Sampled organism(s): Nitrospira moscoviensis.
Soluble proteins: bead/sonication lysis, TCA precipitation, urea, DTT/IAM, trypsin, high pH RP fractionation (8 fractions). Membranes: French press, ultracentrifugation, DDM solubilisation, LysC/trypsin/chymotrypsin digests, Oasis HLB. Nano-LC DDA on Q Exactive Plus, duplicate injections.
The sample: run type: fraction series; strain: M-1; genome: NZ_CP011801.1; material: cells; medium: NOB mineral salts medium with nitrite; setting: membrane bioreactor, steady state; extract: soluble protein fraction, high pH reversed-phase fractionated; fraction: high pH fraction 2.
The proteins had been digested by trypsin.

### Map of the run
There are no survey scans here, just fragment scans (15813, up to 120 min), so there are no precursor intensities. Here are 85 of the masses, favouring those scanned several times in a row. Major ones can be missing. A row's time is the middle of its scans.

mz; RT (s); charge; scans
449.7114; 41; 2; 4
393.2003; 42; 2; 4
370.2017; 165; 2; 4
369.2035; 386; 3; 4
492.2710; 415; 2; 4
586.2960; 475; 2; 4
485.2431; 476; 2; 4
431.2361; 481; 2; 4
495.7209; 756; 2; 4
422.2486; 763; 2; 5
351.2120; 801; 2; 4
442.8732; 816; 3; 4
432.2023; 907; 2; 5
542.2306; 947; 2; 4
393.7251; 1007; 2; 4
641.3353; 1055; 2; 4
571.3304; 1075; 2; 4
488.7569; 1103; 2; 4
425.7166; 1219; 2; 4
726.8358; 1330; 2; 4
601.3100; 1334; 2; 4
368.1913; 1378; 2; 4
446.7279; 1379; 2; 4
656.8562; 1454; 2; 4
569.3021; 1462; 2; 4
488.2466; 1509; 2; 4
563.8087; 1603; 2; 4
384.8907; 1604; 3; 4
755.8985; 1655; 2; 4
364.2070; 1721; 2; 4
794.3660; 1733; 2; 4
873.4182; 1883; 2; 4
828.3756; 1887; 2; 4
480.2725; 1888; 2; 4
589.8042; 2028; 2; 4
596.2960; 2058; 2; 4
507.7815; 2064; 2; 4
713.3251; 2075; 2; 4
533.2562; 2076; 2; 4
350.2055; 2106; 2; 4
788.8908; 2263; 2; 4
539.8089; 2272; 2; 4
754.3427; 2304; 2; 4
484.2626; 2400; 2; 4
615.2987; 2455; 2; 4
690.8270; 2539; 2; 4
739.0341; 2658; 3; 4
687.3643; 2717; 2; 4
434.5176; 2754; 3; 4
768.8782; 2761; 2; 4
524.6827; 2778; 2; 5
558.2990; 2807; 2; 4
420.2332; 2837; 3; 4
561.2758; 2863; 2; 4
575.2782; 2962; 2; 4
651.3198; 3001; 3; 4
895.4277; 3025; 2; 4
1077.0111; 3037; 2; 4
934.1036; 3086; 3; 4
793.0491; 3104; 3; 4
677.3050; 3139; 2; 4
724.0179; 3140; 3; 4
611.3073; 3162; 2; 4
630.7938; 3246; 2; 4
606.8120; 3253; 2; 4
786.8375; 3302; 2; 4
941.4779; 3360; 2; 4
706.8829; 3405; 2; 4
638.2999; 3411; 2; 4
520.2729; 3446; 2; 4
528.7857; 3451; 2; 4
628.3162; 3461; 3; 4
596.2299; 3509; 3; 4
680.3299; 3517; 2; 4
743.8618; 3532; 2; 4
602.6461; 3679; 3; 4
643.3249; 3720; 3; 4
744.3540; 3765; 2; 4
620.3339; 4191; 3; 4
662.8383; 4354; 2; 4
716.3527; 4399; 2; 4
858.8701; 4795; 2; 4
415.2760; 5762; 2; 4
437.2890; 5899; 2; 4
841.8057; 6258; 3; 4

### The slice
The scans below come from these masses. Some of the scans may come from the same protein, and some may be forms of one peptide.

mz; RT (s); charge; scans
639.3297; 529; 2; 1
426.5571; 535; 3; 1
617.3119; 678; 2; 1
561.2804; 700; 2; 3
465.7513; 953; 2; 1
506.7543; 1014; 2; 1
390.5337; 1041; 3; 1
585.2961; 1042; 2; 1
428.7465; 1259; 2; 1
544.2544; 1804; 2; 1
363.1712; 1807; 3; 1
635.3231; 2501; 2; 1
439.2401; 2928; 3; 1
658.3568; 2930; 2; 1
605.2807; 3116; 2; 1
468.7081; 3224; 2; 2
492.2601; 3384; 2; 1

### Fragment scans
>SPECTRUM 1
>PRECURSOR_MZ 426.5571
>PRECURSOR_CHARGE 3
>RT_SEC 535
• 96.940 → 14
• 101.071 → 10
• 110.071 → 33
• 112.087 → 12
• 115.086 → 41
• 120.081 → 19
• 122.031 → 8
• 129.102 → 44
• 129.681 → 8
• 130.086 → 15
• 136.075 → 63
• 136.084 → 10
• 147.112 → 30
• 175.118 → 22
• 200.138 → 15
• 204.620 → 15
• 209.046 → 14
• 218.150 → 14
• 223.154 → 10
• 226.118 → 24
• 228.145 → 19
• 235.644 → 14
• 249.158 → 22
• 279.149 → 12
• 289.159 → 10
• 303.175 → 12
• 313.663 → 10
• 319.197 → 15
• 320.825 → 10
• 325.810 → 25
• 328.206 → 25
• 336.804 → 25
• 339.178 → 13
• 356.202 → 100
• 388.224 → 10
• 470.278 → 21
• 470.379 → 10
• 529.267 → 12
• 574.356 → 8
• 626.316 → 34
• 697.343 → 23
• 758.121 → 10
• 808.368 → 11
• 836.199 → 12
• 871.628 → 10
Best match: RAQPQAGSYTAK 99%
Protein: Histidine biosynthesis bifunctional protein HisIE (hisI, A0A0K2G8U1)
Explained peaks: 101.071 -> immonium Q, 112.087 -> immonium R-NH3, 129.102 -> y1-H2O, 130.086 -> y1-NH3, 136.075 -> immonium Y, 147.112 -> y1, 200.138 -> y2-H2O, 218.150 -> y2, 226.118 -> QP internal, 228.145 -> b2, 313.663 -> y6^2, 319.197 -> y3, 328.206 -> a3, 339.178 -> b3-NH3, 356.202 -> b3, 626.316 -> y6, 697.343 -> y7, 808.368 -> y8-NH3

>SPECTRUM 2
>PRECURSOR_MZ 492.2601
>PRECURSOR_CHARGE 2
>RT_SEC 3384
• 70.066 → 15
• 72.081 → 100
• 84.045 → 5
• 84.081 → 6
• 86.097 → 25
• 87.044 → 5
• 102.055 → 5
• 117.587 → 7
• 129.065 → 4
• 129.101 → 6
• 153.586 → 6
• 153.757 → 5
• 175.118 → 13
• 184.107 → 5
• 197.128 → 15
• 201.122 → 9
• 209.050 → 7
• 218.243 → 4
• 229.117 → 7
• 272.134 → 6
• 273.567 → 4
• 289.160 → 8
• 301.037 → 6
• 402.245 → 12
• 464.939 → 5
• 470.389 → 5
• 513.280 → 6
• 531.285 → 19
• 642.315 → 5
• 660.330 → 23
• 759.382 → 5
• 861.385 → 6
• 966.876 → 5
Best match: (pyro)-QIVEELNR 99%
Protein: ATP-dependent protease ATPase subunit HslU (hslU, A0A0K2G716)
Explained peaks: 72.081 -> immonium V, 84.045 -> a1, 86.097 -> immonium L/I, 102.055 -> immonium E, 175.118 -> y1, 197.128 -> a2, 201.122 -> VE-CO internal, 229.117 -> VE internal, 272.134 -> y2-NH3, 289.160 -> y2, 402.245 -> y3, 513.280 -> y4-H2O, 531.285 -> y4, 642.315 -> y5-H2O, 660.330 -> y5

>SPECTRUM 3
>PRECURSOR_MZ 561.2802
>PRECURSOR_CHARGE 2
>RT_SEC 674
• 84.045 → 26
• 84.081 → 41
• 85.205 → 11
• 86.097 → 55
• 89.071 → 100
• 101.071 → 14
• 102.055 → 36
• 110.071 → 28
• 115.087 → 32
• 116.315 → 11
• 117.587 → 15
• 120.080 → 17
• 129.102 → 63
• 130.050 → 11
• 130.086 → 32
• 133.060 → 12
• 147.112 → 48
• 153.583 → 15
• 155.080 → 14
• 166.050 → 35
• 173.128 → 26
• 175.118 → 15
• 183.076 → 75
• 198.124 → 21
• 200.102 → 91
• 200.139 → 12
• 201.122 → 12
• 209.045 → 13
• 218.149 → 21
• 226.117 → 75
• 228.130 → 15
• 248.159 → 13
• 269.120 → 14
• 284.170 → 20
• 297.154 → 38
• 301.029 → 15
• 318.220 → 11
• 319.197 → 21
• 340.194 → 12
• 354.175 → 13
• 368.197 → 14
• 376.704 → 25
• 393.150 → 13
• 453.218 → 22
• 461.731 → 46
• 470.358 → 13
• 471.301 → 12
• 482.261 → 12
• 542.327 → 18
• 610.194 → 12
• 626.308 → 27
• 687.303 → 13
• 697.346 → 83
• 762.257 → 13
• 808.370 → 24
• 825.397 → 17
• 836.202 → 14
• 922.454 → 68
Compared with scan 1, the neutral mass is about 156.10 Da lighter. The peaks in common include scan 1's y1, y2, y3, y6 and y7. Shifted by that mass: that scan's b3 to 200.102 (b2 here).
Best match: AQPQAGSYTAK 99%
Protein: Histidine biosynthesis bifunctional protein HisIE (hisI, A0A0K2G8U1)
Explained peaks: 84.045 -> immonium Q-NH3, 84.081 -> immonium K-NH3, 101.071 -> immonium Q, 129.102 -> y1-H2O, 130.086 -> y1-NH3, 147.112 -> y1, 183.076 -> b2-NH3, 200.102 -> b2, 200.139 -> y2-H2O, 201.122 -> y2-NH3, 218.149 -> y2, 297.154 -> b3, 319.197 -> y3, 354.175 -> QPQ internal, 453.218 -> y9-NH3^2, 461.731 -> y9^2, 482.261 -> y4, 626.308 -> y6, 697.346 -> y7, 808.370 -> y8-NH3, 825.397 -> y8, 922.454 -> y9

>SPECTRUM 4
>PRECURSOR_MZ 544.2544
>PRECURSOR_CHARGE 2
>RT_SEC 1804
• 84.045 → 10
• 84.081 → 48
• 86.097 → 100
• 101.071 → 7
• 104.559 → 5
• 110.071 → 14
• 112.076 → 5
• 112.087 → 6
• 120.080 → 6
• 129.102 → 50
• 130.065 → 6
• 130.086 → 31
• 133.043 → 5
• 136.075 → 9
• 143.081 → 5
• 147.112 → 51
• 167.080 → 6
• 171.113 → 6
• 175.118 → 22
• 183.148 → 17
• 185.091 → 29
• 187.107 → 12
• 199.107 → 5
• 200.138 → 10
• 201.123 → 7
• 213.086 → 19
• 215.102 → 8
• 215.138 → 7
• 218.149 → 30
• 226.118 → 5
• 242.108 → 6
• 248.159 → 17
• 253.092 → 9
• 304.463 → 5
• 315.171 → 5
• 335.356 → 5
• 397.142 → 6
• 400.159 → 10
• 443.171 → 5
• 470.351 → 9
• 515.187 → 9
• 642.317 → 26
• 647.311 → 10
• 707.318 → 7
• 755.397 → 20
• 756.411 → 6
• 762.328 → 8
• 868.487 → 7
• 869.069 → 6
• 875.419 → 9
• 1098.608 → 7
Best match: DPLDFHDTK 99%
Protein: Acetyl-coenzyme A carboxylase carboxyl transferase subunit beta (accD, A0A0K2GA92)
Explained peaks: 84.081 -> immonium K-NH3, 86.097 -> immonium L/I, 110.071 -> immonium H, 120.080 -> immonium F, 129.102 -> y1-H2O, 130.086 -> y1-NH3, 147.112 -> y1, 185.091 -> a2, 213.086 -> b2, 248.159 -> y2, 253.092 -> HD internal, 400.159 -> DFH internal, 515.187 -> DFHD internal, 647.311 -> y5, 707.318 -> b6-H2O, 875.419 -> y7

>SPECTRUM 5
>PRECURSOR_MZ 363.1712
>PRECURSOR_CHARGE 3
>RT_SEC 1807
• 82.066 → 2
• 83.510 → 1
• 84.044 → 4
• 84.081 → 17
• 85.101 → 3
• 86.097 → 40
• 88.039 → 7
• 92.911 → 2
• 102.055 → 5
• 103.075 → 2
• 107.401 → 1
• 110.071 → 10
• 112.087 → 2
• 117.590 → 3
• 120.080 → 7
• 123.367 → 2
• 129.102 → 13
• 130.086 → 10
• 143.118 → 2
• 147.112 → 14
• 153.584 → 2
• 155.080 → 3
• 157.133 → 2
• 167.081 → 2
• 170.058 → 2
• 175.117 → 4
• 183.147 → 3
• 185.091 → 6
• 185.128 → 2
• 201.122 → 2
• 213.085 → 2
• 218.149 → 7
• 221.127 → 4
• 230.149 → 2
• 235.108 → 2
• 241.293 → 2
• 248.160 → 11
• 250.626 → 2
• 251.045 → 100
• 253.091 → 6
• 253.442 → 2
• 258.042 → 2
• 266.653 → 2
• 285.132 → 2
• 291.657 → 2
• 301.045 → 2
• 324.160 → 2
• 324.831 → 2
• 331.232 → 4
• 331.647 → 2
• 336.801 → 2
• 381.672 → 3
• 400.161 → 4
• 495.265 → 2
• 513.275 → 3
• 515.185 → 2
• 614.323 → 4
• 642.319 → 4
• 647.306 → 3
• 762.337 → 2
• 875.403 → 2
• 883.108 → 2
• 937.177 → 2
The same neutral mass as scan 4, at another charge and at about the same time. Recurring here: that scan's b2, y1, y2 and y5.
Best match: DPLDFHDTK 99%
Protein: Acetyl-coenzyme A carboxylase carboxyl transferase subunit beta (accD, A0A0K2GA92)
Explained peaks: 84.081 -> immonium K-NH3, 86.097 -> immonium L/I, 88.039 -> a1, 110.071 -> immonium H, 120.080 -> immonium F, 129.102 -> y1-H2O, 130.086 -> y1-NH3, 147.112 -> y1, 185.091 -> a2, 213.085 -> b2, 230.149 -> y2-H2O, 248.160 -> y2, 250.626 -> y4^2, 324.160 -> y5^2, 324.831 -> y8^3, 381.672 -> y6^2, 400.161 -> DFH internal, 515.185 -> DFHD internal, 647.306 -> y5, 762.337 -> y6

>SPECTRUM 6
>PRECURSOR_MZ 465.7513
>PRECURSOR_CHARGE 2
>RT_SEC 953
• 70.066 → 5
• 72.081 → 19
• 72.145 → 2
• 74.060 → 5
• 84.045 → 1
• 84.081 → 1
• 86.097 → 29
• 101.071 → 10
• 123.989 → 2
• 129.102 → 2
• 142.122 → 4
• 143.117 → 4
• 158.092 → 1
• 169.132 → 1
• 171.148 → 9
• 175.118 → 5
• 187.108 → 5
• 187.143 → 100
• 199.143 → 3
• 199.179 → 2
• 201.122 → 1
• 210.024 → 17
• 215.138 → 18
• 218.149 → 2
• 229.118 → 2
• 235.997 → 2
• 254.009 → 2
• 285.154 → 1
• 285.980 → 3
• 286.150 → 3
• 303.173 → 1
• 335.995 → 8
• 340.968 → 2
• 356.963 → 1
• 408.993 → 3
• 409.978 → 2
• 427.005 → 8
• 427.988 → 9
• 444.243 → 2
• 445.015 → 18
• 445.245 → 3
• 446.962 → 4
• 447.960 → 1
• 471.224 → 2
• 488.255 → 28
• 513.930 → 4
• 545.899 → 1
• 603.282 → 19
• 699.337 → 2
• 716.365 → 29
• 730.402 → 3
Best match: TIIDGQQR 99%
Protein: DUF262 domain-containing protein (NITMOv2_3340, A0A0K2GFJ8)
Explained peaks: 74.060 -> a1, 84.045 -> immonium Q-NH3, 86.097 -> immonium L/I, 101.071 -> immonium Q, 158.092 -> y1-NH3, 175.118 -> y1, 187.143 -> a2, 201.122 -> ID-CO internal, 215.138 -> b2, 229.118 -> ID internal, 286.150 -> y2-NH3, 303.173 -> y2, 471.224 -> y4-NH3, 488.255 -> y4, 603.282 -> y5, 699.337 -> y6-NH3, 716.365 -> y6

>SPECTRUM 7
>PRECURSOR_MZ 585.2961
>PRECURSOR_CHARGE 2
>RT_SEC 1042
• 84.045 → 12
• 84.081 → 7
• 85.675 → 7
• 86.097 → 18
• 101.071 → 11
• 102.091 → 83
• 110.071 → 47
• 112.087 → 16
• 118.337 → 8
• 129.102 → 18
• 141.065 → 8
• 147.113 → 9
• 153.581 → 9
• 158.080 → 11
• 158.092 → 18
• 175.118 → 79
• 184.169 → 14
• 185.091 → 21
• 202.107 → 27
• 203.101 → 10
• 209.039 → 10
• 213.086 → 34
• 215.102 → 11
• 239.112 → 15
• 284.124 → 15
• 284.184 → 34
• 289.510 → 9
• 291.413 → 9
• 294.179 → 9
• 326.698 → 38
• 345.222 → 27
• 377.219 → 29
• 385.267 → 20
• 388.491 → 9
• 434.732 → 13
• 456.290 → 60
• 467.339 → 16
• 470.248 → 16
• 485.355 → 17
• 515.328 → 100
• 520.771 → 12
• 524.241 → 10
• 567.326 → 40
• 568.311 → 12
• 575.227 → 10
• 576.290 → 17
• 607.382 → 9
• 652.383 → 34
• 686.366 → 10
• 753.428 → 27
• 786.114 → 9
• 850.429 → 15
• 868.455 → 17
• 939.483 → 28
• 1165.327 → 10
Best match: ETADTHGIAVR 99%
Protein: YncE family protein (NITMOv2_4499, A0A0K2GIT7)
Explained peaks: 84.045 -> immonium E-H2O, 86.097 -> immonium L/I, 110.071 -> immonium H, 112.087 -> immonium R-NH3, 158.092 -> y1-NH3, 175.118 -> y1, 203.101 -> a2, 213.086 -> b2-H2O, 239.112 -> TH internal, 284.124 -> b3-H2O, 326.698 -> y6^2, 345.222 -> y3, 377.219 -> y7^2, 434.732 -> y8^2, 470.248 -> y9^2, 515.328 -> y5, 520.771 -> y10^2, 576.290 -> parent-H2O^2, 652.383 -> y6, 753.428 -> y7, 850.429 -> y8-H2O, 868.455 -> y8, 939.483 -> y9

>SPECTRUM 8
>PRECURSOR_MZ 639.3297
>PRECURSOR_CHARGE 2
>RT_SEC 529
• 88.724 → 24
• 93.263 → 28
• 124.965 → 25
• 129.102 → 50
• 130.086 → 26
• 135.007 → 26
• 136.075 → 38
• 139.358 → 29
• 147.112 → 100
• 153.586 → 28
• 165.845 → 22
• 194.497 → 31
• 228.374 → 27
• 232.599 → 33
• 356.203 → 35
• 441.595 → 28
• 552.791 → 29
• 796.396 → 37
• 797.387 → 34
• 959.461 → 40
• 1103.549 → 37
Best match: RAQPQAGSYTAK 90%
Protein: Histidine biosynthesis bifunctional protein HisIE (hisI, A0A0K2G8U1)
Explained peaks: 129.102 -> y1-H2O, 130.086 -> y1-NH3, 136.075 -> immonium Y, 147.112 -> y1, 356.203 -> b3, 796.396 -> b8, 959.461 -> b9, 1103.549 -> y11-H2O

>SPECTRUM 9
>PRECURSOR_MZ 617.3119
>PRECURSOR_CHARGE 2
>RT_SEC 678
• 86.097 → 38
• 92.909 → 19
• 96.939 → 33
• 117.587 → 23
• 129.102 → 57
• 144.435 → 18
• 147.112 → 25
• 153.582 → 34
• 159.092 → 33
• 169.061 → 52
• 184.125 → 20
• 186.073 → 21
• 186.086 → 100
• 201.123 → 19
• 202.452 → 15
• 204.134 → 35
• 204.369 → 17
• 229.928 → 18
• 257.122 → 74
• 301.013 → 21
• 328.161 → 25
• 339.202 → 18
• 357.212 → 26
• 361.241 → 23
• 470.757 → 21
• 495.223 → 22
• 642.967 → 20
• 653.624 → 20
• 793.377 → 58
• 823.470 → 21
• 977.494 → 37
Best match: GQAAITNMKDGK 99%
Protein: YncE family protein (NITMOv2_4499, A0A0K2GIT7)
Explained peaks: 86.097 -> immonium L/I, 129.102 -> y1-H2O, 147.112 -> y1, 169.061 -> b2-NH3, 186.086 -> b2, 204.134 -> y2, 257.122 -> b3, 328.161 -> b4, 357.212 -> AAIT internal, 793.377 -> y7, 977.494 -> y9

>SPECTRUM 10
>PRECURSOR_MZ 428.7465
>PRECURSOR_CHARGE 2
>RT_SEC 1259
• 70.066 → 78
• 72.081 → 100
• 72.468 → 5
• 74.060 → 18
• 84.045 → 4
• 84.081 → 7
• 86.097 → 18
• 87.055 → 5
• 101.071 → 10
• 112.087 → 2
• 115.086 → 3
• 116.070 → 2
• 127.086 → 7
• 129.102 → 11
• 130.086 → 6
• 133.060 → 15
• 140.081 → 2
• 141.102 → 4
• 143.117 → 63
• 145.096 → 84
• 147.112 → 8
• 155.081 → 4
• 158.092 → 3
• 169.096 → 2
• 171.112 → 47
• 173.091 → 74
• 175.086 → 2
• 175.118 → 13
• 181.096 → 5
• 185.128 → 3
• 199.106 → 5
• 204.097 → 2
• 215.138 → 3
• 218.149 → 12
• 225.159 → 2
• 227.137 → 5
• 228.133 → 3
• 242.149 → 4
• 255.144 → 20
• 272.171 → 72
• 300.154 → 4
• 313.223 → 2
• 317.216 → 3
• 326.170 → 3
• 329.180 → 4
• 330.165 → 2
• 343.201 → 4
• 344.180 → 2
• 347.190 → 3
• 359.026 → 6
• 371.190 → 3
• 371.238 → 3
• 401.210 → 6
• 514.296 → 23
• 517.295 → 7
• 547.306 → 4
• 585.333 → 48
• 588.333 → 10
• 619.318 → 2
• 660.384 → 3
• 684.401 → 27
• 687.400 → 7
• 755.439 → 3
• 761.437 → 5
Best match: TAVALEPR 99%
Protein: Gamma-butyrobetaine hydroxylase-like N-terminal domain-containing protein (NITMOv2_3423, A0A0K2GFS4)
Explained peaks: 70.066 -> immonium P, 72.081 -> immonium V, 74.060 -> a1, 84.045 -> immonium E-H2O, 86.097 -> immonium L/I, 112.087 -> immonium R-NH3, 145.096 -> a2, 155.081 -> b2-H2O, 158.092 -> y1-NH3, 173.091 -> b2, 175.118 -> y1, 185.128 -> AL internal, 242.149 -> AVA internal, 255.144 -> y2-NH3, 272.171 -> y2, 401.210 -> y3, 514.296 -> y4, 684.401 -> y6, 755.439 -> y7
Looks chimeric with: AVVAGIEAK (2+), giving 147.112 -> y1, 171.112 -> b2, 218.149 -> y2, 347.190 -> y3, 517.295 -> y5, 588.333 -> y6, 687.400 -> y7

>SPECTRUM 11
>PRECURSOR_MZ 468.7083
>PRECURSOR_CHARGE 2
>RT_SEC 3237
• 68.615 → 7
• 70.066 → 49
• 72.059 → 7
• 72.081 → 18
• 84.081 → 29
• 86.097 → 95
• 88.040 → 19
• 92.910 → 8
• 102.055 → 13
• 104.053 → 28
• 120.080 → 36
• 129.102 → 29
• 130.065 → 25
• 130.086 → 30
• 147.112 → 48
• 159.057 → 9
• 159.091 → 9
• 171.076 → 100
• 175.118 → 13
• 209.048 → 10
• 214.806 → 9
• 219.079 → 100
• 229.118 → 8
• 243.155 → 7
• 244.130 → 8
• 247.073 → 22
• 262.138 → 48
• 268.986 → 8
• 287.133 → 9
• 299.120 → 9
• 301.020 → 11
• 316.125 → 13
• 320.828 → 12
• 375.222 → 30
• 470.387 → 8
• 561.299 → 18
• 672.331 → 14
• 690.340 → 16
Best match: DMEWLDK 99%
Protein: Gamma-butyrobetaine hydroxylase-like N-terminal domain-containing protein (NITMOv2_3423, A0A0K2GFS4)
Explained peaks: 84.081 -> immonium K-NH3, 86.097 -> immonium L/I, 88.040 -> a1, 102.055 -> immonium E, 104.053 -> immonium M, 129.102 -> y1-H2O, 130.086 -> y1-NH3, 147.112 -> y1, 159.091 -> immonium W, 219.079 -> a2, 229.118 -> LD internal, 244.130 -> y2-H2O, 247.073 -> b2, 262.138 -> y2, 316.125 -> EW internal, 375.222 -> y3, 561.299 -> y4, 672.331 -> y5-H2O, 690.340 -> y5

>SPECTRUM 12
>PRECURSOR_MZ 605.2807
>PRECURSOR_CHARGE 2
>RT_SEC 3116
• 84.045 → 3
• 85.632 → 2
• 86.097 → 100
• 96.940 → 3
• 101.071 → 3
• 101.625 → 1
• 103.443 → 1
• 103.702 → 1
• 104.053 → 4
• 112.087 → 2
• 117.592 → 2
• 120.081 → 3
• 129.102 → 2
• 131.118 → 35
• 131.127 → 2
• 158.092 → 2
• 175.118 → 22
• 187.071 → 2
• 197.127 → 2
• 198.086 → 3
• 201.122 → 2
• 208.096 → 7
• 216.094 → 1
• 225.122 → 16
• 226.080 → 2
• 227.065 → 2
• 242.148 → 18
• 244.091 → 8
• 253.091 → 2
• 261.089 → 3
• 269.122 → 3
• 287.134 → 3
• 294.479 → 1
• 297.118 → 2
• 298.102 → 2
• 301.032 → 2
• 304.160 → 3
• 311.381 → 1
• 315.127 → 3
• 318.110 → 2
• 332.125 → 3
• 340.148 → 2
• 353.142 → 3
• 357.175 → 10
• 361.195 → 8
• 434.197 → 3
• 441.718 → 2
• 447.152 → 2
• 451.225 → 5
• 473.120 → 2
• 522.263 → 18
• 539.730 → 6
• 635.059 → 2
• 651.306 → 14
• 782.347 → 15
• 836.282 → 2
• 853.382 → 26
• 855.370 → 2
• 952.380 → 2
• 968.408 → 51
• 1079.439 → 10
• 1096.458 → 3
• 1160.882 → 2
Best match: LQDAMEAFER 99%
Protein: histidine kinase (NITMOv2_0513, A0A0K2G7X2)
Explained peaks: 84.045 -> immonium E-H2O, 86.097 -> immonium L/I, 101.071 -> immonium Q, 104.053 -> immonium M, 112.087 -> immonium R-NH3, 120.081 -> immonium F, 158.092 -> y1-NH3, 175.118 -> y1, 187.071 -> DA internal, 216.094 -> QD-CO internal, 225.122 -> b2-NH3, 242.148 -> b2, 244.091 -> QD internal, 261.089 -> ME internal, 287.134 -> y2-NH3, 304.160 -> y2, 315.127 -> QDA internal, 318.110 -> DAM internal, 332.125 -> AME internal, 340.148 -> b3-NH3, 357.175 -> b3, 434.197 -> y3-NH3, 447.152 -> DAME internal, 451.225 -> y3, 522.263 -> y4, 539.730 -> y9-H2O^2, 651.306 -> y5, 782.347 -> y6, 853.382 -> y7, 968.408 -> y8, 1079.439 -> y9-NH3, 1096.458 -> y9

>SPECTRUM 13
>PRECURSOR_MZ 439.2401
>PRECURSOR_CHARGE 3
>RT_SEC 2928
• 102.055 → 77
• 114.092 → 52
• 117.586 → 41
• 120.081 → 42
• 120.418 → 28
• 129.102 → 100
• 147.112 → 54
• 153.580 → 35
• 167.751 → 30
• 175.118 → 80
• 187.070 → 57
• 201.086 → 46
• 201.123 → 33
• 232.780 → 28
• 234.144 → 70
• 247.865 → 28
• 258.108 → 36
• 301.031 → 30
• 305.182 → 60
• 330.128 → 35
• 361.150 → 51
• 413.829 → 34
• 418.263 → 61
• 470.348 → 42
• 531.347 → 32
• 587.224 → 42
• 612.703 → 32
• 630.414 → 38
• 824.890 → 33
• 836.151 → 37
Best match: VAEEAGEVLLASK 99%
Protein: Histidine biosynthesis bifunctional protein HisIE (hisI, A0A0K2G8U1)
Explained peaks: 102.055 -> immonium E, 129.102 -> y1-H2O, 147.112 -> y1, 201.123 -> y4-NH3^2, 234.144 -> y2, 258.108 -> EAG internal, 305.182 -> y3, 330.128 -> AEE internal, 418.263 -> y4, 531.347 -> y5, 630.414 -> y6

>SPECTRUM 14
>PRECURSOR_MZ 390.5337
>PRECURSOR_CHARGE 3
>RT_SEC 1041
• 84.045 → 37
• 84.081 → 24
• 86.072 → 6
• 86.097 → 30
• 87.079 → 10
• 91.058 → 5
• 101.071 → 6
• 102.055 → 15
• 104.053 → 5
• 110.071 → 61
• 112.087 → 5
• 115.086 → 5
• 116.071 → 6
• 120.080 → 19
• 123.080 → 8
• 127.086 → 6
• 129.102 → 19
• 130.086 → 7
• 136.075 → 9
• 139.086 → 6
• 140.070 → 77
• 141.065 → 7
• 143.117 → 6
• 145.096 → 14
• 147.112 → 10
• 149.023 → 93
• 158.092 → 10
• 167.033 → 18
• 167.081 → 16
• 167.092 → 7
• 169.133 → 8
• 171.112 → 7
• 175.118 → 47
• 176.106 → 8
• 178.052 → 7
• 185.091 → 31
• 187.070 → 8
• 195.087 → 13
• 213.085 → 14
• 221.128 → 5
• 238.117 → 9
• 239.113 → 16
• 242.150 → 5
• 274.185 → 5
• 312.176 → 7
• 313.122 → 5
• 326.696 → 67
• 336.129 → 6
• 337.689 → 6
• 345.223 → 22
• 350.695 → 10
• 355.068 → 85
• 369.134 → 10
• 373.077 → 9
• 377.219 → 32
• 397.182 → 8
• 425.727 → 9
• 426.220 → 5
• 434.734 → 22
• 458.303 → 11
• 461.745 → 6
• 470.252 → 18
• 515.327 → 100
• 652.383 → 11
Same neutral mass as scan 7, in a different charge state and at about the same time. Recurring here: that scan's y1, y3, y5, y6, y6^2, y7^2, y8^2 and y9^2.
Best match: ETADTHGIAVR 99%
Protein: YncE family protein (NITMOv2_4499, A0A0K2GIT7)
Explained peaks: 84.045 -> immonium E-H2O, 86.097 -> immonium L/I, 102.055 -> a1, 110.071 -> immonium H, 112.087 -> immonium R-NH3, 143.117 -> GI-CO internal, 158.092 -> y1-NH3, 167.092 -> HG-CO internal, 171.112 -> GI internal, 175.118 -> y1, 187.070 -> AD internal, 195.087 -> HG internal, 213.085 -> b2-H2O, 239.113 -> TH internal, 242.150 -> GIA internal, 274.185 -> y2, 326.696 -> y6^2, 345.223 -> y3, 377.219 -> y7^2, 425.727 -> y8-H2O^2, 426.220 -> y8-NH3^2, 434.734 -> y8^2, 458.303 -> y4, 470.252 -> y9^2, 515.327 -> y5, 652.383 -> y6

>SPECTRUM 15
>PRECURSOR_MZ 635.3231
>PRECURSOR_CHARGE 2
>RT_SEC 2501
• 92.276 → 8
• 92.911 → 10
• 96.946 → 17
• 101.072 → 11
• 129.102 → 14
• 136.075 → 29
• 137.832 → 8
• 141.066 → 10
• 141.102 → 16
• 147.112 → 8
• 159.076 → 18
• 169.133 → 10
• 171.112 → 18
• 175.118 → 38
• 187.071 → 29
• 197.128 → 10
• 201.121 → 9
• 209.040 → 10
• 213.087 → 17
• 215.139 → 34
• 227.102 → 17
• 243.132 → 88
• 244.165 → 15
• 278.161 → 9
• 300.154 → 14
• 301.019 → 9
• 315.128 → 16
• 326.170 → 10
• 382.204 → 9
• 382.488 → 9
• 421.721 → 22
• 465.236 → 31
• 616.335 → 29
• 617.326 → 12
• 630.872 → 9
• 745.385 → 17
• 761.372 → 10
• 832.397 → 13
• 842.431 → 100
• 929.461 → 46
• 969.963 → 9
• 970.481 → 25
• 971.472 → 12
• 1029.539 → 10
Best match: GELGAPELEQAR 99%
Protein: Putative peroxidase-related enzyme (NITMOv2_4243, A0A0K2GI60)
Explained peaks: 101.072 -> immonium Q, 159.076 -> a2, 175.118 -> y1, 187.071 -> b2, 300.154 -> b3, 421.721 -> y7^2, 616.335 -> y5, 745.385 -> y6, 842.431 -> y7, 970.481 -> y9

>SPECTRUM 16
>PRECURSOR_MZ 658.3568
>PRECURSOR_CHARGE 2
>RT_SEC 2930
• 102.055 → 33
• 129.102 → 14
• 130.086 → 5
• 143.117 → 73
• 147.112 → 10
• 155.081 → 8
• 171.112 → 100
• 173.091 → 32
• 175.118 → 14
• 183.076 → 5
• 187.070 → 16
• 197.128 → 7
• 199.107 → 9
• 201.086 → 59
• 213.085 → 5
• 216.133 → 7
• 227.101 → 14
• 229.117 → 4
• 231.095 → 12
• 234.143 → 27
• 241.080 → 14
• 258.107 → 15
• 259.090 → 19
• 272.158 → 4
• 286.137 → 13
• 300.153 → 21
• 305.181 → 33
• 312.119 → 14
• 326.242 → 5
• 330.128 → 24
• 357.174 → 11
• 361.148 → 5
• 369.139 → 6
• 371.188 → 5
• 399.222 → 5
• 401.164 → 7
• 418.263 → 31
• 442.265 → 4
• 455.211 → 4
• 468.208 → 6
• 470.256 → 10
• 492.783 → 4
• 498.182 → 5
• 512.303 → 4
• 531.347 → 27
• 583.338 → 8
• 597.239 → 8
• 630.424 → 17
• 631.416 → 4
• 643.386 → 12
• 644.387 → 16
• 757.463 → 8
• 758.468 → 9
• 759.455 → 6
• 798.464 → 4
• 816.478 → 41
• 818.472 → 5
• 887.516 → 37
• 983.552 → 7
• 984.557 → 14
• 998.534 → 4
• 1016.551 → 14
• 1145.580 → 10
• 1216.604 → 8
The same neutral mass as scan 13, in a different charge state and at about the same time. The peaks in common include scan 13's y1, y2, y3, y4 and y5.
Best match: VAEEAGEVLLASK 99%
Protein: Histidine biosynthesis bifunctional protein HisIE (hisI, A0A0K2G8U1)
Explained peaks: 102.055 -> immonium E, 129.102 -> y1-H2O, 130.086 -> y1-NH3, 143.117 -> a2, 147.112 -> y1, 171.112 -> b2, 173.091 -> AE-CO internal, 183.076 -> AE-H2O internal, 187.070 -> GE internal, 201.086 -> AE internal, 216.133 -> y2-H2O, 229.117 -> EV internal, 231.095 -> EE-CO internal, 234.143 -> y2, 241.080 -> EE-H2O internal, 258.107 -> EAG internal, 259.090 -> EE internal, 272.158 -> a3, 286.137 -> GEV internal, 300.153 -> b3, 305.181 -> y3, 312.119 -> AEE-H2O internal, 326.242 -> VLL internal, 330.128 -> AEE internal, 357.174 -> AGEV internal, 399.222 -> GEVL internal, 401.164 -> AEEA internal, 418.263 -> y4, 531.347 -> y5, 759.455 -> y7, 798.464 -> y8-H2O, 816.478 -> y8, 887.516 -> y9, 1016.551 -> y10

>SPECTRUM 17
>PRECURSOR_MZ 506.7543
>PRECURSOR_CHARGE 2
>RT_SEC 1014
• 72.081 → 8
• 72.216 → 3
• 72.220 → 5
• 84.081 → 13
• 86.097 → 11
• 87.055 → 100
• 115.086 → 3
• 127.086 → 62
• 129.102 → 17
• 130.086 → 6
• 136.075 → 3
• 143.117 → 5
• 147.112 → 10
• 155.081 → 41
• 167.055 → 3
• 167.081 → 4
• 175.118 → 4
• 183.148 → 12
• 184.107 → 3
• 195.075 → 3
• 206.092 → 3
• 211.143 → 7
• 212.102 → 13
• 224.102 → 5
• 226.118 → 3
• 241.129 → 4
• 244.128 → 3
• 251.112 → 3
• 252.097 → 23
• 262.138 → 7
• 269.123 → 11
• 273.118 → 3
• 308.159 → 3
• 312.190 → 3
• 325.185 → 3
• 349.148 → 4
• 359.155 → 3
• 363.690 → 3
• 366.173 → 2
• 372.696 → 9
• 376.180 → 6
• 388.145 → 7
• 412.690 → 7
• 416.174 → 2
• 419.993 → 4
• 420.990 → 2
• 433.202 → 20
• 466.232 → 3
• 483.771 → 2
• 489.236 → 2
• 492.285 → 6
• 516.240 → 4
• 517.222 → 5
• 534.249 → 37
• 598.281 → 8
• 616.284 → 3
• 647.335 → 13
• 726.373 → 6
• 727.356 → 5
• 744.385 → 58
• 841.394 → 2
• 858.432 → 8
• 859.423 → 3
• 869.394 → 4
Best match: GPNPLTGNDK 99%
Protein: YncE family protein (NITMOv2_4499, A0A0K2GIT7)
Explained peaks: 84.081 -> immonium K-NH3, 86.097 -> immonium L/I, 87.055 -> immonium N, 127.086 -> a2, 129.102 -> y1-H2O, 130.086 -> y1-NH3, 147.112 -> y1, 155.081 -> b2, 183.148 -> PL-CO internal, 184.107 -> PN-CO internal, 211.143 -> PL internal, 212.102 -> PN internal, 241.129 -> a3, 244.128 -> y2-H2O, 251.112 -> b3-H2O, 252.097 -> b3-NH3, 262.138 -> y2, 269.123 -> b3, 273.118 -> TGN internal, 312.190 -> PLT internal, 325.185 -> NPL internal, 349.148 -> b4-NH3, 359.155 -> y3-NH3, 363.690 -> y7-H2O^2, 366.173 -> b4, 372.696 -> y7^2, 376.180 -> y3, 388.145 -> TGND internal, 416.174 -> y4-NH3, 433.202 -> y4, 516.240 -> y5-H2O, 517.222 -> y5-NH3, 534.249 -> y5, 598.281 -> PLTGND internal, 647.335 -> y6, 726.373 -> y7-H2O, 727.356 -> y7-NH3, 744.385 -> y7, 841.394 -> y8-NH3, 858.432 -> y8

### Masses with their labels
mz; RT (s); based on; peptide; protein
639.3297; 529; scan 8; RAQPQAGSYTAK; hisI
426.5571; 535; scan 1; RAQPQAGSYTAK; hisI
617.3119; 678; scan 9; GQAAITNMKDGK; YncE family protein (A0A0K2GIT7)
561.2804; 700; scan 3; AQPQAGSYTAK; hisI
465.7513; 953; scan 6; TIIDGQQR; DUF262 domain-containing protein (A0A0K2GFJ8)
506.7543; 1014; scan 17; GPNPLTGNDK; YncE family protein (A0A0K2GIT7)
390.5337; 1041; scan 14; ETADTHGIAVR; YncE family protein (A0A0K2GIT7)
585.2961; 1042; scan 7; ETADTHGIAVR; YncE family protein (A0A0K2GIT7)
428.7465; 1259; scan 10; TAVALEPR; Gamma-butyrobetaine hydroxylase-like N-terminal domain-containing protein (A0A0K2GFS4)
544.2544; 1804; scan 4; DPLDFHDTK; accD
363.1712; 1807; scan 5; DPLDFHDTK; accD
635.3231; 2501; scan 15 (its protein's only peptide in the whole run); GELGAPELEQAR; Putative peroxidase-related enzyme (A0A0K2GI60) (rests on one peptide)
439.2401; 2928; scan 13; VAEEAGEVLLASK; hisI
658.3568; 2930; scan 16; VAEEAGEVLLASK; hisI
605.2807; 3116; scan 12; LQDAMEAFER; histidine kinase (A0A0K2G7X2)
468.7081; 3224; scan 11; DMEWLDK; Gamma-butyrobetaine hydroxylase-like N-terminal domain-containing protein (A0A0K2GFS4)
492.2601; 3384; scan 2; (pyro)-QIVEELNR; hslU

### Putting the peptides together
- Scans 1, 3, 8, 13 and 16: 3 peptides of Histidine biosynthesis bifunctional protein HisIE (hisI, A0A0K2G8U1). These scans cover residues 137-148 and 161-173 of its 230 residues.
- Scans 7, 9, 14 and 17: 3 peptides of YncE family protein (NITMOv2_4499, A0A0K2GIT7). These scans cover residues 352-361 and 389-411 of its 412 residues.
- Scans 10 and 11: 2 peptides of Gamma-butyrobetaine hydroxylase-like N-terminal domain-containing protein (NITMOv2_3423, A0A0K2GFS4). These scans cover residues 2-16 of its 118 residues.